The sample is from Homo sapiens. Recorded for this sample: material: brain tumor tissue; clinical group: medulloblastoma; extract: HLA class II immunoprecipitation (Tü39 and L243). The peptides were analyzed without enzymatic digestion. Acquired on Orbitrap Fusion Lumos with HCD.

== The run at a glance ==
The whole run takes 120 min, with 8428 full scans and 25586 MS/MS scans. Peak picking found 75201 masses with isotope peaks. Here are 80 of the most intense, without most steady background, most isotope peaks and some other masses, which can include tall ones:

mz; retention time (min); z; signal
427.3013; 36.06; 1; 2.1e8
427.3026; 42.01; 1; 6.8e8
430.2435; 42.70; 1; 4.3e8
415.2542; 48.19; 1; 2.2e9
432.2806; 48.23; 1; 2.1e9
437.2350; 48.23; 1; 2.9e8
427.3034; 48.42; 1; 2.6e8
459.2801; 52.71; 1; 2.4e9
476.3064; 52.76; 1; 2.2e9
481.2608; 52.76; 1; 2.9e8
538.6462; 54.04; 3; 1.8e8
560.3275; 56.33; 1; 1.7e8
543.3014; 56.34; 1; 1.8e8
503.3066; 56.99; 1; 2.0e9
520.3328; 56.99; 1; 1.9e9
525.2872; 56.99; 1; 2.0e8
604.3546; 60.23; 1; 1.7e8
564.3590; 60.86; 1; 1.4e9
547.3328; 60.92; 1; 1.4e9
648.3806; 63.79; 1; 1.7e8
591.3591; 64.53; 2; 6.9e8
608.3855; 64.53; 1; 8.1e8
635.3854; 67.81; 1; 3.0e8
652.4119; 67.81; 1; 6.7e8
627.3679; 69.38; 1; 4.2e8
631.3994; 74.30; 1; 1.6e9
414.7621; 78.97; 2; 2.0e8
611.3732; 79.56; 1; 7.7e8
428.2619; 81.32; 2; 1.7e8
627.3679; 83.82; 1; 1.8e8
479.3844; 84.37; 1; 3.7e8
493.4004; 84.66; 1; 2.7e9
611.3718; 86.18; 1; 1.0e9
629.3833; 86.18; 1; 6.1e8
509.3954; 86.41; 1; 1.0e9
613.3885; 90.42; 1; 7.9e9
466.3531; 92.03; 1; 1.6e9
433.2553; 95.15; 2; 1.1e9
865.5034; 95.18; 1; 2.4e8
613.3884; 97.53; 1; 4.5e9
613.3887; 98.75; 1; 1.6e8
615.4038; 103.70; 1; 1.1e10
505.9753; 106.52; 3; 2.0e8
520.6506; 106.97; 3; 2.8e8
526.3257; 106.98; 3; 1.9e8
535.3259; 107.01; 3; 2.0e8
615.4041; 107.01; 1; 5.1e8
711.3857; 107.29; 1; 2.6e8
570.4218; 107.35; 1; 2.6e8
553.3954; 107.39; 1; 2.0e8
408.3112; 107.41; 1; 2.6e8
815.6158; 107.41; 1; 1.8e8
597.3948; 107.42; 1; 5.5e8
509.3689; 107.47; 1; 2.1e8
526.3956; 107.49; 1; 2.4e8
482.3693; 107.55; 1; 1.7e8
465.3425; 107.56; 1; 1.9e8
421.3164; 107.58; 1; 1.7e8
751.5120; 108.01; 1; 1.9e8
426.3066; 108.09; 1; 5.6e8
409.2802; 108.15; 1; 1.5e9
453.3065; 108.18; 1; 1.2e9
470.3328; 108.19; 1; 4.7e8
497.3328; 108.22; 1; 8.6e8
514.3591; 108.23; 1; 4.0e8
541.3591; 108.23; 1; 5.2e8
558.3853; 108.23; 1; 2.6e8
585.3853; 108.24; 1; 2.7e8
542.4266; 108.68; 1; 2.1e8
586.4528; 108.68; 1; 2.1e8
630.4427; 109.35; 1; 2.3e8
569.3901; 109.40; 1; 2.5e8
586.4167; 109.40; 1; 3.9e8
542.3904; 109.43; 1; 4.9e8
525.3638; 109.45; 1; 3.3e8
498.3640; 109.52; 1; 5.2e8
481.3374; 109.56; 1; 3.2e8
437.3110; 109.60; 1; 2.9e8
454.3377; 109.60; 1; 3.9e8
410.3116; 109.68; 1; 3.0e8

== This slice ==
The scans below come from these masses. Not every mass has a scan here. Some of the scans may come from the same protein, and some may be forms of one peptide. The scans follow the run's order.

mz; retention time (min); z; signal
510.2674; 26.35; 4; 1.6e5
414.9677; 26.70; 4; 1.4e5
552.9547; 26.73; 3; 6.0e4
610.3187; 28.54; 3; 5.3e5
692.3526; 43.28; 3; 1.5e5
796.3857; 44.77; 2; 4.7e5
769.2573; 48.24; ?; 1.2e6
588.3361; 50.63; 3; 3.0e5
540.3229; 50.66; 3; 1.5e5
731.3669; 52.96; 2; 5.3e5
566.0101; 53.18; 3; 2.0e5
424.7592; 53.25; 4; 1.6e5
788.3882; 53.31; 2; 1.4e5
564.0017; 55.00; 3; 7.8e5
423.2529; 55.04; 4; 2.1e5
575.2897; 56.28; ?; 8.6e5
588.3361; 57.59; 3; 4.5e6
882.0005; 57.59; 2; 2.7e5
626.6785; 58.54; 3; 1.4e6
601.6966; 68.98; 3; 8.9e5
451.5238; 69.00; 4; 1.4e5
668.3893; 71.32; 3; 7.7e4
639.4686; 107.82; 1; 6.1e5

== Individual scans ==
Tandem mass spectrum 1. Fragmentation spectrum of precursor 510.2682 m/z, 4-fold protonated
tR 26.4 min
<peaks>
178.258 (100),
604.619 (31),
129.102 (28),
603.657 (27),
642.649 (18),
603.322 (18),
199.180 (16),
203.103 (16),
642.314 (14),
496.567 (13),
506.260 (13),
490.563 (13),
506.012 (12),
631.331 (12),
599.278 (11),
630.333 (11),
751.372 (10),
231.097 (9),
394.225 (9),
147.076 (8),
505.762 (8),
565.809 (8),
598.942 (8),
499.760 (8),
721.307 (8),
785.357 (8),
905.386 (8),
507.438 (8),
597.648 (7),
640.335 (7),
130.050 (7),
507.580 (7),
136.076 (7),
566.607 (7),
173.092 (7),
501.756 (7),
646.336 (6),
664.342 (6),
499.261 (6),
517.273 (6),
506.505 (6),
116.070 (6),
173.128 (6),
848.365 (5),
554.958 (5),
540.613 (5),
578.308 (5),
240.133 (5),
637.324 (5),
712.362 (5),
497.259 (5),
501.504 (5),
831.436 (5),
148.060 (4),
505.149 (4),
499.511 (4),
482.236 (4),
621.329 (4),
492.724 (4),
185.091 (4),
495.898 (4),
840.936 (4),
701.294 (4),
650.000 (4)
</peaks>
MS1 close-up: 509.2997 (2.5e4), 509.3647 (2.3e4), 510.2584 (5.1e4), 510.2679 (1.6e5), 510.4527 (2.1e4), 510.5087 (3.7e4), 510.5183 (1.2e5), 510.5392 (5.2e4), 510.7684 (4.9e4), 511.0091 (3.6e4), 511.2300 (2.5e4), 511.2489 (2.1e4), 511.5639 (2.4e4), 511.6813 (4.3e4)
Match: TEKEKYEITEQRKIDQ (90%)
Source protein: Large ribosomal subunit protein eL6 (RPL6, Q02878)
Peak assignments: 603.66 [y14 3+ isotope], 603.32 [y14 3+], 203.10 [a2], 506.26 [p-NH3 4+ isotope], 506.01 [p-NH3 4+], 631.33 [b15 3+], 630.33 [y10 2+], 231.10 [b2], 394.23 [y6 2+], 147.08 [y1], 505.76 [p-H2O 4+], 565.81 [y9 2+], 130.05 [y1-NH3], 136.08 [imm. Y], 646.34 [y15 3+], 831.44 [y13-H2O 2+], 621.33 [y10-H2O 2+]

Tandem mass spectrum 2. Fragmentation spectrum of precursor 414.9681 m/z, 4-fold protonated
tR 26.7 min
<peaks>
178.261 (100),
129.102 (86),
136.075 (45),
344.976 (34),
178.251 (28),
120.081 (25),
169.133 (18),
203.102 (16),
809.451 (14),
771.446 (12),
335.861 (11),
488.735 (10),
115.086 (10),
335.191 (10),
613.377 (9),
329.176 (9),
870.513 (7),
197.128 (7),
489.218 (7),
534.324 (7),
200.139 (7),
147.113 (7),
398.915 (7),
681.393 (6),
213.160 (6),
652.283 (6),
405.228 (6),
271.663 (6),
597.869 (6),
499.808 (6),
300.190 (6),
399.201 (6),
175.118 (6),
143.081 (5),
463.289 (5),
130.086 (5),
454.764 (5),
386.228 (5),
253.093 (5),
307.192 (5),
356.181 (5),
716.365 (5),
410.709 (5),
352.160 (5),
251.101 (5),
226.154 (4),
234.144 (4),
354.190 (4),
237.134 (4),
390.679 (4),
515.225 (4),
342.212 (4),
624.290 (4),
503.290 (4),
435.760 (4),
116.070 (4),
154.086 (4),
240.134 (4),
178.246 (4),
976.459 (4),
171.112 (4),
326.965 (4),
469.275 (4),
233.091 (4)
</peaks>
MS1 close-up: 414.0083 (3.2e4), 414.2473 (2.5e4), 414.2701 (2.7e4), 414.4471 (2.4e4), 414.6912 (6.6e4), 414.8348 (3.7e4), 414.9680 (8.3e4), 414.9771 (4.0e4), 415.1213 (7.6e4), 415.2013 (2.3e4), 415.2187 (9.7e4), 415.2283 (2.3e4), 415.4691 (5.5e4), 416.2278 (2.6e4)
Match: YDHVHPVGAFAKTSK (99%)
Source protein: CYFIP-related Rac1 interactor B (CYRIB, Q9NUQ9)
Peak assignments: 129.10 [y1-H2O], 136.08 [imm. Y], 120.08 [imm. F], 809.45 [y8], 335.86 [y10 3+], 488.74 [b9 2+], 335.19 [y3], 489.22 [internal-DHVH], 534.32 [y5], 147.11 [y1], 681.39 [y6], 652.28 [b5], 405.23 [y8 2+], 463.29 [y4], 130.09 [y1-NH3], 454.76 [y9 2+], 410.71 [p-NH3 4+], 352.16 [internal-DHV], 251.10 [a2], 234.14 [y2], 515.23 [b4], 624.29 [a5], 503.29 [y10 2+], 976.46 [b9]

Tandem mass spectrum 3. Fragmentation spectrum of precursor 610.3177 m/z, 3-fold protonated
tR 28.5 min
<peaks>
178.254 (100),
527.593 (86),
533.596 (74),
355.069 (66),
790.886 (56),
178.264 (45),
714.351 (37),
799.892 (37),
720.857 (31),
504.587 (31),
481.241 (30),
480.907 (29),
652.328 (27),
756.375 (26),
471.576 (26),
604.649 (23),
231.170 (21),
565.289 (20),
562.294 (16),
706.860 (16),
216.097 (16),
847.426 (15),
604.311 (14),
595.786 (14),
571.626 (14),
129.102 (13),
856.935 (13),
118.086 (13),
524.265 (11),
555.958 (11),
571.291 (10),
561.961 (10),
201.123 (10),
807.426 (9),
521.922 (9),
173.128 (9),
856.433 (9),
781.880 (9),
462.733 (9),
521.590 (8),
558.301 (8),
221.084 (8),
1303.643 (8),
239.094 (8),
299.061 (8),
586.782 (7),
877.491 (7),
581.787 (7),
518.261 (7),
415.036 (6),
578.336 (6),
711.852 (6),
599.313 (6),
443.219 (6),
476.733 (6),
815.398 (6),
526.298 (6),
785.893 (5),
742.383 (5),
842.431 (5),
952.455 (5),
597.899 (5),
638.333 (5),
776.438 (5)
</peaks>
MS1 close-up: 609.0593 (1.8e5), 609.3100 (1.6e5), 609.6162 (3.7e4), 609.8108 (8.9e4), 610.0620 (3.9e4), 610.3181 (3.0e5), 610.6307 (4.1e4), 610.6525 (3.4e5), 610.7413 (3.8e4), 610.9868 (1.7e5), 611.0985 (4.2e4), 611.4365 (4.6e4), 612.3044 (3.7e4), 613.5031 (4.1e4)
Match: unassigned

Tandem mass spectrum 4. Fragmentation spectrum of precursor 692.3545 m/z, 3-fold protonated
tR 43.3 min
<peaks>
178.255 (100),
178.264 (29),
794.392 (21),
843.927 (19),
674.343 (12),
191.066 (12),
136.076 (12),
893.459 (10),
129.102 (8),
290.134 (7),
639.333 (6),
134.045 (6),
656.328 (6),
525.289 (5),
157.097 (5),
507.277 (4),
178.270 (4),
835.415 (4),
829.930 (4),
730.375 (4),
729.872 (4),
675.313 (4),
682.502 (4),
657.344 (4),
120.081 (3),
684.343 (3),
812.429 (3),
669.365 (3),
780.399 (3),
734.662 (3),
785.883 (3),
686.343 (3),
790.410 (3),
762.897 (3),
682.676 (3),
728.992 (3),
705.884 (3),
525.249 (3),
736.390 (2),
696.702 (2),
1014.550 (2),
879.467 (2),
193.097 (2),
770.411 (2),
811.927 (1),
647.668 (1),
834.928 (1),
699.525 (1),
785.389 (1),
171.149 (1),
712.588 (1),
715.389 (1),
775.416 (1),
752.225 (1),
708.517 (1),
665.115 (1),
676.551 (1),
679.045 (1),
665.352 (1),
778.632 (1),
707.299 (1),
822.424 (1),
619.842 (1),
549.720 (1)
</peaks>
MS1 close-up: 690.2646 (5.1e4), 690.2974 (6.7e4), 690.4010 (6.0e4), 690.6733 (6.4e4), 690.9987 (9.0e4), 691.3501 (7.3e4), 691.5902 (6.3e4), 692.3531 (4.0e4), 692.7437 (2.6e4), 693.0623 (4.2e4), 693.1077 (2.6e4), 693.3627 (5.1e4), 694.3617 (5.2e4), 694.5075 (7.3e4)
Match: VIRNGEKM[Oxidation]SINAEEVVVGD (90%)
Source protein: Sodium/potassium-transporting ATPase subunit alpha-1 (ATP1A1, P05023)
Peak assignments: 794.39 [b14 2+], 843.93 [b15 2+], 191.07 [y2], 893.46 [b16 2+], 290.13 [y3], 134.05 [y1], 835.42 [b15-NH3 2+], 730.38 [b13 2+ isotope], 729.87 [b13 2+], 669.37 [b6], 785.88 [b14-NH3 2+], 686.34 [p-H2O 3+], 834.93 [b15-H2O 2+], 785.39 [b14-H2O 2+], 665.35 [b12 2+]

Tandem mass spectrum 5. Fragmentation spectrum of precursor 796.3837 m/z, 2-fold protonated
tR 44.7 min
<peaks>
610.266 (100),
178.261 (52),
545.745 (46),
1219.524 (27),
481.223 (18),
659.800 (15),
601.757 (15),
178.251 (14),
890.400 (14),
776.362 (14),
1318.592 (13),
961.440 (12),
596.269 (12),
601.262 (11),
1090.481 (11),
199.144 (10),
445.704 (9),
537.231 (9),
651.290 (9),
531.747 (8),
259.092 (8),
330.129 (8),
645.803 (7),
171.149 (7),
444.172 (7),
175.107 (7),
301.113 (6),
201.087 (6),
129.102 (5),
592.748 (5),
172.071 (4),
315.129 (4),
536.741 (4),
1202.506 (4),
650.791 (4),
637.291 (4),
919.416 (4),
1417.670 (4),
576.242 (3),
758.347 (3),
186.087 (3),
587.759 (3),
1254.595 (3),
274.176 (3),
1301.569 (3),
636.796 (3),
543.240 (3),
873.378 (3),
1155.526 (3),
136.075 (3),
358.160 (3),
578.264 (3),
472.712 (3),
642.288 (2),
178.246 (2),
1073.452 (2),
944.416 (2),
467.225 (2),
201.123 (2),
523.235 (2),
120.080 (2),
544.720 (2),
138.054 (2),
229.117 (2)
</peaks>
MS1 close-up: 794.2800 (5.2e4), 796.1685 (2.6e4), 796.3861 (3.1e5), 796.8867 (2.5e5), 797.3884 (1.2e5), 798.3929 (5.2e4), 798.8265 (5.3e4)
Match: NGEKM[Oxidation]SINAEEVVVG (99%)
Source protein: Sodium/potassium-transporting ATPase subunit alpha-1 (ATP1A1, P05023)
Peak assignments: 610.27 [b11 2+], 545.75 [b10 2+], 1219.52 [b11], 481.22 [b9 2+], 659.80 [b12 2+], 601.76 [b11-NH3 2+], 890.40 [b8], 776.36 [b7], 1318.59 [b12], 961.44 [b9], 601.26 [b11-H2O 2+], 1090.48 [b10], 199.14 [internal-VV], 445.70 [b8 2+], 537.23 [b10-NH3 2+], 651.29 [b12-NH3 2+], 259.09 [internal-EE], 330.13 [internal-AEE], 171.15 [internal-VV-CO], 444.17 [internal-NAEE], 175.11 [y2], 301.11 [b3], 201.09 [internal-AE], 172.07 [b2], 315.13 [internal-NAE], 536.74 [b10-H2O 2+], 1202.51 [b11-NH3], 650.79 [b12-H2O 2+], 1417.67 [b13], 576.24 [b5], 758.35 [b7-H2O], 186.09 [internal-NA], 1254.60 [b12-CH4SO], 274.18 [y3], 1301.57 [b12-NH3], 873.38 [b8-NH3], 1155.53 [b11-CH4SO], 358.16 [internal-EEV], 472.71 [b9-NH3 2+], 1073.45 [b10-NH3], 944.42 [b9-NH3], 201.12 [internal-SI], 229.12 [internal-EV]

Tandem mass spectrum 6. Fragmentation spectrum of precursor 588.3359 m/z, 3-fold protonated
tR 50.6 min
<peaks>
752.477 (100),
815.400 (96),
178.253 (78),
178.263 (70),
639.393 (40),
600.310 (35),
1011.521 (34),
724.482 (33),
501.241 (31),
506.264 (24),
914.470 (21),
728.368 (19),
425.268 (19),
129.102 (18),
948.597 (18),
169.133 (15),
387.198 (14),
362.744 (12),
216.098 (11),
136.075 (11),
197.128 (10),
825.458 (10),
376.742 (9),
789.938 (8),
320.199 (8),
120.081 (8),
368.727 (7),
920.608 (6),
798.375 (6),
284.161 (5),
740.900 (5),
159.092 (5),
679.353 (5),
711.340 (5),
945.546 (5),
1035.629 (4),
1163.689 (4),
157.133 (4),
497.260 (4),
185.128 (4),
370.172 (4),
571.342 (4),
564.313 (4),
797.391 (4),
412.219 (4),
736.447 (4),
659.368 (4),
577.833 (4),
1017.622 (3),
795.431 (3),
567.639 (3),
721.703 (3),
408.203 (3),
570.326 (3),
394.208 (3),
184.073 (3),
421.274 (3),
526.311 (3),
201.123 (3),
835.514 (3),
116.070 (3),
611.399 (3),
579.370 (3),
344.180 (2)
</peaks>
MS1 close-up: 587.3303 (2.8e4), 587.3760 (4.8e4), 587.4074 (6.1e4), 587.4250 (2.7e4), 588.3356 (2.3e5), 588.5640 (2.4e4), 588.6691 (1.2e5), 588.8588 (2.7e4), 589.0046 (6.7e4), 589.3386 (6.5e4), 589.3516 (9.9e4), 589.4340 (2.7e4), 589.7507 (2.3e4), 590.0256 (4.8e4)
Match: IAARLNIPVSQVNPRD (99%)
Source protein: Sodium/potassium-transporting ATPase subunit alpha-1 (ATP1A1, P05023) (or a close relative)
Peak assignments: 752.48 [b7], 815.40 [y7], 639.39 [b6], 600.31 [y5], 1011.52 [y9], 724.48 [a7], 501.24 [y4], 506.26 [y9 2+], 914.47 [y8], 728.37 [y6], 425.27 [b8 2+], 948.60 [b9], 169.13 [internal-PV-CO], 387.20 [y3], 216.10 [internal-SQ], 197.13 [internal-PV], 825.46 [y15 2+], 376.74 [b7 2+], 789.94 [y14 2+], 320.20 [b6 2+], 920.61 [a9], 798.38 [y7-NH3], 284.16 [internal-PVS], 711.34 [y6-NH3], 1035.63 [b10], 1163.69 [b11], 157.13 [a2], 497.26 [y9-H2O 2+], 185.13 [b2], 370.17 [y3-NH3], 797.39 [y7-H2O], 412.22 [internal-PVSQ], 1017.62 [b10-H2O], 408.20 [y7 2+], 611.40 [a6]

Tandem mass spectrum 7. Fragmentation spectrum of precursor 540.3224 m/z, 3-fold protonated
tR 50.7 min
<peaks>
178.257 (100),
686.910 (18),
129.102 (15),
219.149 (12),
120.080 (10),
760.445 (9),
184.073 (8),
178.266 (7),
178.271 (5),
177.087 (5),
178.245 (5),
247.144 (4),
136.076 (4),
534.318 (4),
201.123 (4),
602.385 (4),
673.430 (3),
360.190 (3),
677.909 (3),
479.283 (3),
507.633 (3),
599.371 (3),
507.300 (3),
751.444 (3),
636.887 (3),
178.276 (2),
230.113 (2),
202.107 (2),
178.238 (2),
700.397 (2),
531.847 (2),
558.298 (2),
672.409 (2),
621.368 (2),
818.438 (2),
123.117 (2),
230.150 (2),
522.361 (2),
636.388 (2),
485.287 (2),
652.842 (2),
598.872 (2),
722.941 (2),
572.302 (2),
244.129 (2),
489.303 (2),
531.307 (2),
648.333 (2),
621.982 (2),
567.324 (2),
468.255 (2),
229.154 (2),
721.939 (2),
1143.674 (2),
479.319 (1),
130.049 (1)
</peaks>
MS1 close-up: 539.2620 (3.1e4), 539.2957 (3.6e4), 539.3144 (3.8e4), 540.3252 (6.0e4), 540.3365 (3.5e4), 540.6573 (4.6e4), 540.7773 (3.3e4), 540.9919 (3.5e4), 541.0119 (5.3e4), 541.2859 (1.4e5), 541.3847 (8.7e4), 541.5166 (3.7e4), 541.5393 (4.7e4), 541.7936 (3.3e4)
Match: VFTKNLDKALKLASA (99%)
Source protein: Retinaldehyde dehydrogenase 3 (ALDH1A3, P47895)
Peak assignments: 686.91 [y13 2+], 219.15 [a2], 120.08 [imm. F], 760.45 [y14 2+], 177.09 [y2], 247.14 [b2], 534.32 [p-H2O 3+], 602.39 [y6], 673.43 [y7], 677.91 [b12-NH3 2+], 507.63 [y14 3+ isotope], 507.30 [y14 3+], 751.44 [y14-H2O 2+], 636.89 [y12 2+ isotope], 230.11 [y3-H2O], 621.37 [b11-NH3 2+], 818.44 [b7], 636.39 [y12 2+], 489.30 [y5], 721.94 [b13 2+], 1143.67 [y11]

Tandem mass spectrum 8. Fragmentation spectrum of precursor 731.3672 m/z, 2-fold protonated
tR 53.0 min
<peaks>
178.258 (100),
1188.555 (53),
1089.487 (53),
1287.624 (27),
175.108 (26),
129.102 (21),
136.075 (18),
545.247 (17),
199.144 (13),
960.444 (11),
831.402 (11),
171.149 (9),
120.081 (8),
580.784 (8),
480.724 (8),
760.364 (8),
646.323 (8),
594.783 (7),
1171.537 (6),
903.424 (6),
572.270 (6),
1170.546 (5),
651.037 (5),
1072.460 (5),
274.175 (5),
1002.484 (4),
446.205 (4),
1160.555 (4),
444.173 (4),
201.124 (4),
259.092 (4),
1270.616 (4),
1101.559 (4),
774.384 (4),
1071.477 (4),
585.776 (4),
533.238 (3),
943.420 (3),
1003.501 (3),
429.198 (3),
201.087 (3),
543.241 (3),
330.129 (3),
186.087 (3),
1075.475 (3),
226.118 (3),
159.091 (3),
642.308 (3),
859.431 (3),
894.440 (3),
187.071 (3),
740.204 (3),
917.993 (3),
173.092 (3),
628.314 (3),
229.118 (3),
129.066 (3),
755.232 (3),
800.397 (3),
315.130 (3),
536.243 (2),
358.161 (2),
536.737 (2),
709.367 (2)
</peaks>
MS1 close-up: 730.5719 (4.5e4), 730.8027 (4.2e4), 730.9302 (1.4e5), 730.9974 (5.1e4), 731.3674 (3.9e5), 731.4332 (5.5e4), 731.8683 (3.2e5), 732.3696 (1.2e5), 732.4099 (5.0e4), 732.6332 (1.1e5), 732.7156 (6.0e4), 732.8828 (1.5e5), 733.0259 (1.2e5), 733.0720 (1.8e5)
Relative to scan 5, this peptide measures about 130.03 Da lighter. Recurring here: that scan's y2 and y3. Moved by the same mass: that scan's b5 to 446.21 (b4 here), b7 to 646.32 (b6 here), b8 to 760.36 (b7 here), b9 to 831.40 (b8 here), b10 to 960.44 (b9 here).
Match: GEKMSINAEEVVVG (99%)
Source protein: Sodium/potassium-transporting ATPase subunit alpha-1 (ATP1A1, P05023)
Peak assignments: 1188.56 [b11], 1089.49 [b10], 1287.62 [b12], 175.11 [y2], 545.25 [b10 2+], 199.14 [internal-VV], 960.44 [b9], 831.40 [b8], 171.15 [internal-VV-CO], 480.72 [b9 2+], 760.36 [b7], 646.32 [b6], 594.78 [b11 2+], 1171.54 [b11-NH3], 1170.55 [b11-H2O], 1072.46 [b10-NH3], 274.18 [y3], 446.21 [b4], 1160.56 [a11], 444.17 [internal-NAEE], 201.12 [internal-SI], 259.09 [internal-EE], 1071.48 [b10-H2O], 585.78 [b11-H2O 2+], 533.24 [b5], 943.42 [b9-NH3], 429.20 [internal-AEEV], 201.09 [internal-AE], 330.13 [internal-AEE], 186.09 [internal-NA], 187.07 [b2], 173.09 [internal-AE-CO], 628.31 [b6-H2O], 229.12 [internal-EV], 315.13 [internal-NAE], 536.24 [b10-H2O 2+], 358.16 [internal-EEV], 536.74 [b10-NH3 2+]

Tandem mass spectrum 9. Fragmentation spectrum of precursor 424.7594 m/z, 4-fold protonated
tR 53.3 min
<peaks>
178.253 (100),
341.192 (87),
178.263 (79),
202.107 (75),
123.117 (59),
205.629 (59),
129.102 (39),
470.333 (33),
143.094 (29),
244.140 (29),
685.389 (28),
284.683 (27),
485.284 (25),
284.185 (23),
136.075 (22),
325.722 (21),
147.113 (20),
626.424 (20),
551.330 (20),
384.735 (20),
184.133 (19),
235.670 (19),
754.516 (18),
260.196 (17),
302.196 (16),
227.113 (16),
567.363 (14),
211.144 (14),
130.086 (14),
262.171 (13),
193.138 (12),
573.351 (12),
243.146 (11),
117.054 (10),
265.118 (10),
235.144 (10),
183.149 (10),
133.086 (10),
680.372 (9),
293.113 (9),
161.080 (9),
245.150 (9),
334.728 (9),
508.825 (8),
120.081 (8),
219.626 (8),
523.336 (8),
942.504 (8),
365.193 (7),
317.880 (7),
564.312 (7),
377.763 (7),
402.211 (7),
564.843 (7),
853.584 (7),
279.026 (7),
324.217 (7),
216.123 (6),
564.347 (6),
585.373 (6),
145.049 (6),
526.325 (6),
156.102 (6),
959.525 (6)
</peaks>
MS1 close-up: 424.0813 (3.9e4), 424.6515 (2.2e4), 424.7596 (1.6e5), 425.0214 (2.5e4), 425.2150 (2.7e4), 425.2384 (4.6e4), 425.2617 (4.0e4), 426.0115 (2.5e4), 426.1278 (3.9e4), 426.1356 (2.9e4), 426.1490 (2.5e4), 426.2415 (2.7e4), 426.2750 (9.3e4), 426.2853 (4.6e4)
Match: SRPPLEYVKGVPLIK (99%)
Source protein: Sulfotransferase 1A1 (SULT1A1, P50225) (or a close relative)
Peak assignments: 341.19 [b3], 129.10 [y1-H2O], 470.33 [y4], 244.14 [b2], 136.08 [imm. Y], 147.11 [y1], 626.42 [y6], 551.33 [b5], 235.67 [y4 2+], 754.52 [y7], 260.20 [y2], 227.11 [b2-NH3], 130.09 [y1-NH3], 573.35 [y10 2+], 680.37 [b6], 508.83 [y9 2+], 219.63 [b4 2+], 523.34 [a5], 942.50 [b8], 564.31 [b10 2+], 377.76 [y7 2+], 564.84 [y10-H2O 2+ isotope], 853.58 [y8], 564.35 [y10-H2O 2+]

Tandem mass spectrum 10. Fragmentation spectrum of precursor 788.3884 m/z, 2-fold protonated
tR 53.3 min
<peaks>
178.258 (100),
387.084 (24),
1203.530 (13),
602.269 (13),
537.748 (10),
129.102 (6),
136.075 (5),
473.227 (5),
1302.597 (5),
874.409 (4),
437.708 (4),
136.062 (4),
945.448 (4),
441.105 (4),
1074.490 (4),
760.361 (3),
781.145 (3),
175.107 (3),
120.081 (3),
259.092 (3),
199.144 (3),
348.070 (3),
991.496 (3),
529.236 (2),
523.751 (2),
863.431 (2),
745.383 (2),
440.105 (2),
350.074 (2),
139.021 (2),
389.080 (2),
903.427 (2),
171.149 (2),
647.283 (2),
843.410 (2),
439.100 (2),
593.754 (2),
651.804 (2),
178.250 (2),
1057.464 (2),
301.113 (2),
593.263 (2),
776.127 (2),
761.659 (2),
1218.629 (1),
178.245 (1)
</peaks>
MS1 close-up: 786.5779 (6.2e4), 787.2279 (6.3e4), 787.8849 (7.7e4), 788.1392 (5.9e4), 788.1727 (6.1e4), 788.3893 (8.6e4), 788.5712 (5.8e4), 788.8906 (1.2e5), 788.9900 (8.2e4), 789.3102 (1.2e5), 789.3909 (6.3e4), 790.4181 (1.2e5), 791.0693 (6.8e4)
Relative to scan 5, this peptide measures about 15.99 Da lighter. Recurring here: that scan's b3 and y2. Shifted by that mass, divided by the ion's charge: that scan's b7 to 760.36, b8 to 874.41, b8 2+ to 437.71, b9 to 945.45, b9 2+ to 473.23.
Match: NGEKMSINAEEVVVG (99%)
Source protein: Sodium/potassium-transporting ATPase subunit alpha-1 (ATP1A1, P05023)
Peak assignments: 1203.53 [b11], 602.27 [b11 2+], 537.75 [b10 2+], 473.23 [b9 2+], 1302.60 [b12], 874.41 [b8], 437.71 [b8 2+], 945.45 [b9], 1074.49 [b10], 760.36 [b7], 175.11 [y2], 529.24 [b10-NH3 2+], 647.28 [b6], 593.75 [b11-NH3 2+], 651.80 [b12 2+], 1057.46 [b10-NH3], 301.11 [b3], 593.26 [b11-H2O 2+]

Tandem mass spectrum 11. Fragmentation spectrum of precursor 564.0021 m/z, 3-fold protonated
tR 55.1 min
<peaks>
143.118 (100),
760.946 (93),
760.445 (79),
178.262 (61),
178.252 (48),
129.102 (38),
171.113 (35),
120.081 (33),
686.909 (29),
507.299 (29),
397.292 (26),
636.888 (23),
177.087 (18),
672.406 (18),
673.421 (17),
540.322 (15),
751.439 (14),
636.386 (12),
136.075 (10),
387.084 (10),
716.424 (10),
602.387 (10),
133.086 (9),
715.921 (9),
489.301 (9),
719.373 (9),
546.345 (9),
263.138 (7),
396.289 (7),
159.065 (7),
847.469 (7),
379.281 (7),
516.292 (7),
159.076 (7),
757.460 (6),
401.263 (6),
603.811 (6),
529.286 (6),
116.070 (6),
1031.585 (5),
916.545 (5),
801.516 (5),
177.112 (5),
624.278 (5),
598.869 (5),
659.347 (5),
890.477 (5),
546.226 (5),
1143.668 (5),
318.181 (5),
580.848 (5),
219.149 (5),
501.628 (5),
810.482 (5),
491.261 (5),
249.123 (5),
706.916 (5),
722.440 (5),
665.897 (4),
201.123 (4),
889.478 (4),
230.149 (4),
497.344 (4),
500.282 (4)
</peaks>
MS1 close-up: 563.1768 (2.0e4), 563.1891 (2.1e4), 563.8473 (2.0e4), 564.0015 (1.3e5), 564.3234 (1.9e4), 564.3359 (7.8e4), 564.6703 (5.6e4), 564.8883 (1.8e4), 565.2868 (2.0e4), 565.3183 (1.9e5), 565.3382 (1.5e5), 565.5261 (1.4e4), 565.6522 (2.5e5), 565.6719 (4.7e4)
Against scan 7, this peptide measures about 71.04 Da heavier. The peaks in common include scan 7's y5, y6, y7, y11, y12 2+, y13 2+, y14 2+ and y14 3+. Moved by the same mass, divided by the ion's charge: scan 7's b2 to 318.18 (b3 here), b7 to 889.48 (b8 here), b13 2+ to 757.46 (b14 2+ here).
Match: AVFTKNLDKALKLASA (99%)
Source protein: Retinaldehyde dehydrogenase 3 (ALDH1A3, P47895)
Peak assignments: 143.12 [a2], 760.95 [y14 2+ isotope], 760.45 [y14 2+], 171.11 [b2], 120.08 [imm. F], 686.91 [y13 2+], 507.30 [y14 3+], 177.09 [y2], 673.42 [y7], 540.32 [y15 3+], 751.44 [y14-H2O 2+], 636.39 [y12 2+], 602.39 [y6], 489.30 [y5], 159.08 [y2-H2O], 757.46 [b14 2+], 401.26 [y8 2+], 916.55 [y9], 801.52 [y8], 1143.67 [y11], 318.18 [b3], 491.26 [internal-FTKN], 249.12 [internal-FT], 889.48 [b8], 230.15 [internal-TK], 500.28 [b9-H2O 2+]

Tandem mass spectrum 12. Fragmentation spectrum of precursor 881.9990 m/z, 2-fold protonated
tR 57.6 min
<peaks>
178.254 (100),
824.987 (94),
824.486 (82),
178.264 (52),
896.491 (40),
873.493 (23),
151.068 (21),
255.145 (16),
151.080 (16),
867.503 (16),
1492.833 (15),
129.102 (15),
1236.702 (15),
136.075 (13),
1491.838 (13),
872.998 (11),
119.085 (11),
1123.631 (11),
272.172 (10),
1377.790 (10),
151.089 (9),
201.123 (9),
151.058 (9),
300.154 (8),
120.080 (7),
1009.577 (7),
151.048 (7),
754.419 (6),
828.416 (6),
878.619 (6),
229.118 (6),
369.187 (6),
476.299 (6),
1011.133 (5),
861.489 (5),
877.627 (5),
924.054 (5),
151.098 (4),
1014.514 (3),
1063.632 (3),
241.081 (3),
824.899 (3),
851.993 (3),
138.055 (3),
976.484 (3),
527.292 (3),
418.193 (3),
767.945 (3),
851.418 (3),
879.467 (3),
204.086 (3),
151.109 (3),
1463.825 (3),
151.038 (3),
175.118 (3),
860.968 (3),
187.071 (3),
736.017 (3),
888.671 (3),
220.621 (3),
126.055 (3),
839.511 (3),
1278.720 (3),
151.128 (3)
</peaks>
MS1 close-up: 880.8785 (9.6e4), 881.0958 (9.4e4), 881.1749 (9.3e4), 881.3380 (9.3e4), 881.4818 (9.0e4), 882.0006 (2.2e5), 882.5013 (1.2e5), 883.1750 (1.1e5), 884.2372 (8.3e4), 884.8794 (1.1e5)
Match: DIAARLNIPVSQVNPR (99%)
Source protein: Sodium/potassium-transporting ATPase subunit alpha-1 (ATP1A1, P05023) (or a close relative)
Peak assignments: 824.99 [y15 2+ isotope], 824.49 [y15 2+], 896.49 [y8], 873.49 [p-NH3 2+], 255.15 [y2-NH3], 867.50 [b8], 1492.83 [b14 isotope], 1236.70 [y11], 1491.84 [b14], 873.00 [p-H2O 2+], 1123.63 [y10], 272.17 [y2], 1377.79 [b13], 201.12 [a2], 300.15 [b3], 1009.58 [y9], 754.42 [b7], 229.12 [b2], 369.19 [y3-NH3], 1063.63 [b10], 527.29 [b5], 767.95 [y14 2+], 879.47 [y8-NH3], 1463.83 [y13], 175.12 [y1], 839.51 [a8], 1278.72 [b12]

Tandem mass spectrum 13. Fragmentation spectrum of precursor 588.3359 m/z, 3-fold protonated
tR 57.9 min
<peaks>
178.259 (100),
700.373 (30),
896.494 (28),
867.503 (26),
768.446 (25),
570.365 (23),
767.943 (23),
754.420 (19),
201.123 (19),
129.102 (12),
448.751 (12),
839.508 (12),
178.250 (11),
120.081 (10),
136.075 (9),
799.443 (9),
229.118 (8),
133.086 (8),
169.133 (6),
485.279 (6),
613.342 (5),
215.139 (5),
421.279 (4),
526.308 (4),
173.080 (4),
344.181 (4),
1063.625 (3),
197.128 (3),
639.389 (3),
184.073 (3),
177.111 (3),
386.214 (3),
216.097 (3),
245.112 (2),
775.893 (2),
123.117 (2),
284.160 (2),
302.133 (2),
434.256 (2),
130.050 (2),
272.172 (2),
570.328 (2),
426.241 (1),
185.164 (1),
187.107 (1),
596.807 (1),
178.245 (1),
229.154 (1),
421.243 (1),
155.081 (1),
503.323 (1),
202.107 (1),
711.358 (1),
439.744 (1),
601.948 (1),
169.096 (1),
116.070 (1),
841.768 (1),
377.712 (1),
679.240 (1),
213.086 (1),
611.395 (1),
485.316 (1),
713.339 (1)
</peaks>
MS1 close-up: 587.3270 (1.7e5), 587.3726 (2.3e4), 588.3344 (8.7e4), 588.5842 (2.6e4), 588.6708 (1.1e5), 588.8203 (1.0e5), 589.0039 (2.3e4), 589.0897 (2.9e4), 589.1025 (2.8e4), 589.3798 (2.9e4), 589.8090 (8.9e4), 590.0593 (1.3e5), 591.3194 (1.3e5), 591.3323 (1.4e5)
Same neutral mass as scan 12, in a different charge state and at about the same time. Shared peaks include that scan's b2, b7, b8, b10, y2, y8 and y14 2+.
Match: DIAARLNIPVSQVNPR (99%)
Source protein: Sodium/potassium-transporting ATPase subunit alpha-1 (ATP1A1, P05023) (or a close relative)
Peak assignments: 700.37 [y6], 896.49 [y8], 867.50 [b8], 768.45 [y14 2+ isotope], 767.94 [y14 2+], 754.42 [b7], 201.12 [a2], 448.75 [y8 2+], 839.51 [a8], 799.44 [y7], 229.12 [b2], 169.13 [internal-PV-CO], 485.28 [y4], 613.34 [y5], 1063.63 [b10], 197.13 [internal-PV], 386.21 [y3], 216.10 [internal-SQ], 284.16 [internal-PVS], 434.26 [b8 2+], 272.17 [y2], 187.11 [internal-VS], 439.74 [y8-H2O 2+], 169.10 [internal-VS-H2O], 377.71 [b7 2+]

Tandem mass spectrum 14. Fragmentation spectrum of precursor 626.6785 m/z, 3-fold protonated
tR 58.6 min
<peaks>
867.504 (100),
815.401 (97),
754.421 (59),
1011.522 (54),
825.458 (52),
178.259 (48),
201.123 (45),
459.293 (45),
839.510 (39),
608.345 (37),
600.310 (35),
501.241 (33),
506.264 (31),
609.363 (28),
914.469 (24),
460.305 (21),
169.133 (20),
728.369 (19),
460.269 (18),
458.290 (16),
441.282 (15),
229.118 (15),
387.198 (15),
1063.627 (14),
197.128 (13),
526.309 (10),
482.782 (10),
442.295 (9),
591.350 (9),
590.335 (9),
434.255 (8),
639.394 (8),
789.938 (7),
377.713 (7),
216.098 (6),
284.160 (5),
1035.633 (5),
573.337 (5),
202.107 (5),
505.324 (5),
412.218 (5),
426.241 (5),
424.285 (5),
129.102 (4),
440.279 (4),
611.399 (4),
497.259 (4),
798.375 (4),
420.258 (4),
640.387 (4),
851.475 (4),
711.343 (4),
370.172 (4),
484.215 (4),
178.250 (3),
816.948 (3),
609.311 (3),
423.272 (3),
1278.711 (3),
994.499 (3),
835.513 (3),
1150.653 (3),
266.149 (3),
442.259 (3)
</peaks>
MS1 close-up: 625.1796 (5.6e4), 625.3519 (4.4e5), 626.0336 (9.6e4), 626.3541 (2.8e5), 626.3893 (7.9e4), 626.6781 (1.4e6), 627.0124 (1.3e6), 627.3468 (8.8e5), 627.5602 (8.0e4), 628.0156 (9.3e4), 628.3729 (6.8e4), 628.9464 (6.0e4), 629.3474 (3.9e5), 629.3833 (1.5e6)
Relative to scan 6, this peptide measures about 115.03 Da heavier. Shared peaks include that scan's y5, y6, y7, y8, y9, y9 2+, y14 2+ and y15 2+. Shifted by that mass, divided by the ion's charge: that scan's b6 to 754.42 (b7 here), b6 2+ to 377.71 (b7 2+ here), b7 to 867.50 (b8 here), b7 2+ to 434.26 (b8 2+ here), b8 2+ to 482.78 (b9 2+ here).
Match: DIAARLNIPVSQVNPRD (99%)
Source protein: Sodium/potassium-transporting ATPase subunit alpha-1 (ATP1A1, P05023) (or a close relative)
Peak assignments: 867.50 [b8], 815.40 [y7], 754.42 [b7], 1011.52 [y9], 825.46 [y15 2+], 201.12 [a2], 839.51 [a8], 600.31 [y5], 501.24 [y4], 506.26 [y9 2+], 914.47 [y8], 169.13 [internal-PV-CO], 728.37 [y6], 229.12 [b2], 387.20 [y3], 1063.63 [b10], 197.13 [internal-PV], 482.78 [b9 2+], 434.26 [b8 2+], 789.94 [y14 2+], 377.71 [b7 2+], 216.10 [internal-SQ], 284.16 [internal-PVS], 1035.63 [a10], 412.22 [internal-PVSQ], 497.26 [y9-H2O 2+], 798.38 [y7-NH3], 711.34 [y6-NH3], 370.17 [y3-NH3], 484.22 [y4-NH3], 816.95 [y15-NH3 2+], 1278.71 [b12], 994.50 [y9-NH3], 1150.65 [b11], 266.15 [internal-PVS-H2O]

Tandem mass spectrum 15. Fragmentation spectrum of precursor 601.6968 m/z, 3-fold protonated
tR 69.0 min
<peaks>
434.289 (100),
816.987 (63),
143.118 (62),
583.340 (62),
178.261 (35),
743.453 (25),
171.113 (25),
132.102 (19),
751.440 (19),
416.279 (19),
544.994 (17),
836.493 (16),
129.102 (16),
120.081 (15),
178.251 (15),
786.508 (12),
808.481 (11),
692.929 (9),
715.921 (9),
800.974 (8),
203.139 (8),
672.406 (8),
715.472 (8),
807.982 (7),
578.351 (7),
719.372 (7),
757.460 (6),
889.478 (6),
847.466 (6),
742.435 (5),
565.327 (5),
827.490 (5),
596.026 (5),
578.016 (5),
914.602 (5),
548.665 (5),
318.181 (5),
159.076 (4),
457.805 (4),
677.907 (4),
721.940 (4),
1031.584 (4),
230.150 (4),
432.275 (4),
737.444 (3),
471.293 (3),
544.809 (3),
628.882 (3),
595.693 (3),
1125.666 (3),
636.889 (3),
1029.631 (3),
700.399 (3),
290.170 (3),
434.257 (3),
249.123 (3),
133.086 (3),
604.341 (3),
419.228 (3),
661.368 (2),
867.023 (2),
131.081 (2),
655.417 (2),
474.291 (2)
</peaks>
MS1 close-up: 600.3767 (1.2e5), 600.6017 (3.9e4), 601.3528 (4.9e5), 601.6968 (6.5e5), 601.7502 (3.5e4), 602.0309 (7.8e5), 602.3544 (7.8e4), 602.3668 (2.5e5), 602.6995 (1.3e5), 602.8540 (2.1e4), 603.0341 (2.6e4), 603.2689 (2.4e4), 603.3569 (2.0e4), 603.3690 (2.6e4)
Compared with scan 11, the neutral mass is about 113.08 Da heavier. Recurring here: that scan's b2, b3, b8 and b14 2+. Moved by the same mass, divided by the ion's charge: scan 11's y2 to 290.17 (y3 here), y6 to 715.47 (y7 here), y7 to 786.51 (y8 here), y8 to 914.60 (y9 here), y8 2+ to 457.81 (y9 2+ here).
Match: AVFTKNLDKALKLASAL (99%)
Source protein: Retinaldehyde dehydrogenase 3 (ALDH1A3, P47895)
Peak assignments: 816.99 [y15 2+], 143.12 [a2], 743.45 [y14 2+], 171.11 [b2], 132.10 [y1], 544.99 [y15 3+], 836.49 [b16 2+], 120.08 [imm. F], 786.51 [y8], 808.48 [y15-NH3 2+], 692.93 [y13 2+], 800.97 [b15 2+], 203.14 [y2], 715.47 [y7], 807.98 [y15-H2O 2+], 578.35 [y16 3+ isotope], 757.46 [b14 2+], 889.48 [b8], 827.49 [b16-H2O 2+], 596.03 [p-NH3 3+], 578.02 [y16 3+], 914.60 [y9], 318.18 [b3], 159.08 [internal-AS], 457.81 [y9 2+], 721.94 [b13 2+], 230.15 [internal-TK], 544.81 [b10 2+], 628.88 [y12 2+], 595.69 [p-H2O 3+], 1029.63 [y10], 290.17 [y3], 249.12 [internal-FT], 419.23 [b4], 661.37 [b6], 131.08 [internal-AS-CO], 474.29 [y5]

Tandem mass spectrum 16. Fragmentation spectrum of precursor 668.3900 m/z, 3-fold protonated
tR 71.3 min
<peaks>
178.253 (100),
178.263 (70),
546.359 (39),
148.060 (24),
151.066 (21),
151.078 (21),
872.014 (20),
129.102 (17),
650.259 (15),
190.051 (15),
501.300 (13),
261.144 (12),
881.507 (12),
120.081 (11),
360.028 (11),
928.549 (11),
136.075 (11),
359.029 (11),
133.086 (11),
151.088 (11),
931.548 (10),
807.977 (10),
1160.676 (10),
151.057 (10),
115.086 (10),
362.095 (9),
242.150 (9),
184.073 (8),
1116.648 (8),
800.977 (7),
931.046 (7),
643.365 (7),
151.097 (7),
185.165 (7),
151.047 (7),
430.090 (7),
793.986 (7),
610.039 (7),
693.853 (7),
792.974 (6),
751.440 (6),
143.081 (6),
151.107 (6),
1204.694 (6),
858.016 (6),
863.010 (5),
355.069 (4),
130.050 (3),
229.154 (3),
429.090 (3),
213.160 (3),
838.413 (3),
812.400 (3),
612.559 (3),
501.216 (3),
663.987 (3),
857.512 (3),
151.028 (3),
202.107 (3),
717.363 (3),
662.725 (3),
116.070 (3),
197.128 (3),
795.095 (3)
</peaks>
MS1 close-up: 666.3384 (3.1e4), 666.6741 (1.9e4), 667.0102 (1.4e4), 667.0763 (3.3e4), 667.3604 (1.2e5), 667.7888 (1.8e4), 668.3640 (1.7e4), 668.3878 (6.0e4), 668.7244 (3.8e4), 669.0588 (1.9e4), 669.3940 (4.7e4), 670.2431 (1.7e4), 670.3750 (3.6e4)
Match: AAVFTKNLDKALKLASALE (90%)
Source protein: Retinaldehyde dehydrogenase 3 (ALDH1A3, P47895)
Peak assignments: 148.06 [y1], 872.01 [b17 2+], 261.14 [y2], 881.51 [y16 2+], 120.08 [imm. F], 928.55 [b18 2+], 931.55 [y17 2+ isotope], 807.98 [y15 2+], 115.09 [a2], 242.15 [b3], 931.05 [y17 2+], 792.97 [b15 2+], 143.08 [b2], 863.01 [b17-H2O 2+], 130.05 [y1-H2O]

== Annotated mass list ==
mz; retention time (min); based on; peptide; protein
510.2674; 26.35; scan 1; TEKEKYEITEQRKIDQ; RPL6
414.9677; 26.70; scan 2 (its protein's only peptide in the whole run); YDHVHPVGAFAKTSK; CYRIB (rests on one peptide)
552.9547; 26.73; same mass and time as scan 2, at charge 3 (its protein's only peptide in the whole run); YDHVHPVGAFAKTSK; CYRIB (rests on one peptide)
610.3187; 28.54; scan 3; unknown; -
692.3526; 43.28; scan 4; VIRNGEKM[Oxidation]SINAEEVVVGD; ATP1A1
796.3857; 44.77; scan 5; NGEKM[Oxidation]SINAEEVVVG; ATP1A1
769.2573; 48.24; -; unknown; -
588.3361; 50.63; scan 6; IAARLNIPVSQVNPRD; ATP1A1 (or a close relative)
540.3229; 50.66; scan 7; VFTKNLDKALKLASA; ALDH1A3
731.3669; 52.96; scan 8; GEKMSINAEEVVVG; ATP1A1
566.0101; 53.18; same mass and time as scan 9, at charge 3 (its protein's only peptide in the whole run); SRPPLEYVKGVPLIK; SULT1A1 (or a close relative) (rests on one peptide)
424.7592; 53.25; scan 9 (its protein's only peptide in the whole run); SRPPLEYVKGVPLIK; SULT1A1 (or a close relative) (rests on one peptide)
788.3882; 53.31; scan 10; NGEKMSINAEEVVVG; ATP1A1
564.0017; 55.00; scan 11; AVFTKNLDKALKLASA; ALDH1A3
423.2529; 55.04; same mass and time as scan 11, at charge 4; AVFTKNLDKALKLASA; ALDH1A3
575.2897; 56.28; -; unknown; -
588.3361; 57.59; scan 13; DIAARLNIPVSQVNPR; ATP1A1 (or a close relative)
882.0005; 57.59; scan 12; DIAARLNIPVSQVNPR; ATP1A1 (or a close relative)
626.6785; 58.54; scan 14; DIAARLNIPVSQVNPRD; ATP1A1 (or a close relative)
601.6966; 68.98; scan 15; AVFTKNLDKALKLASAL; ALDH1A3
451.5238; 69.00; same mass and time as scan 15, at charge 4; AVFTKNLDKALKLASAL; ALDH1A3
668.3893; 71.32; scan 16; AAVFTKNLDKALKLASALE; ALDH1A3
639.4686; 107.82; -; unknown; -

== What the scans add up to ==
- Scans 4, 5, 6, 8, 10, 12, 13 and 14: 6 peptides of Sodium/potassium-transporting ATPase subunit alpha-1 (ATP1A1, P05023). These scans cover residues 171-189 and 643-659 of its 1023 residues. 3 of the peptides could also come from a close relative.
- Scans 7, 11, 15 and 16: 4 peptides of Retinaldehyde dehydrogenase 3 (ALDH1A3, P47895). These scans cover residues 441-459 of its 512 residues.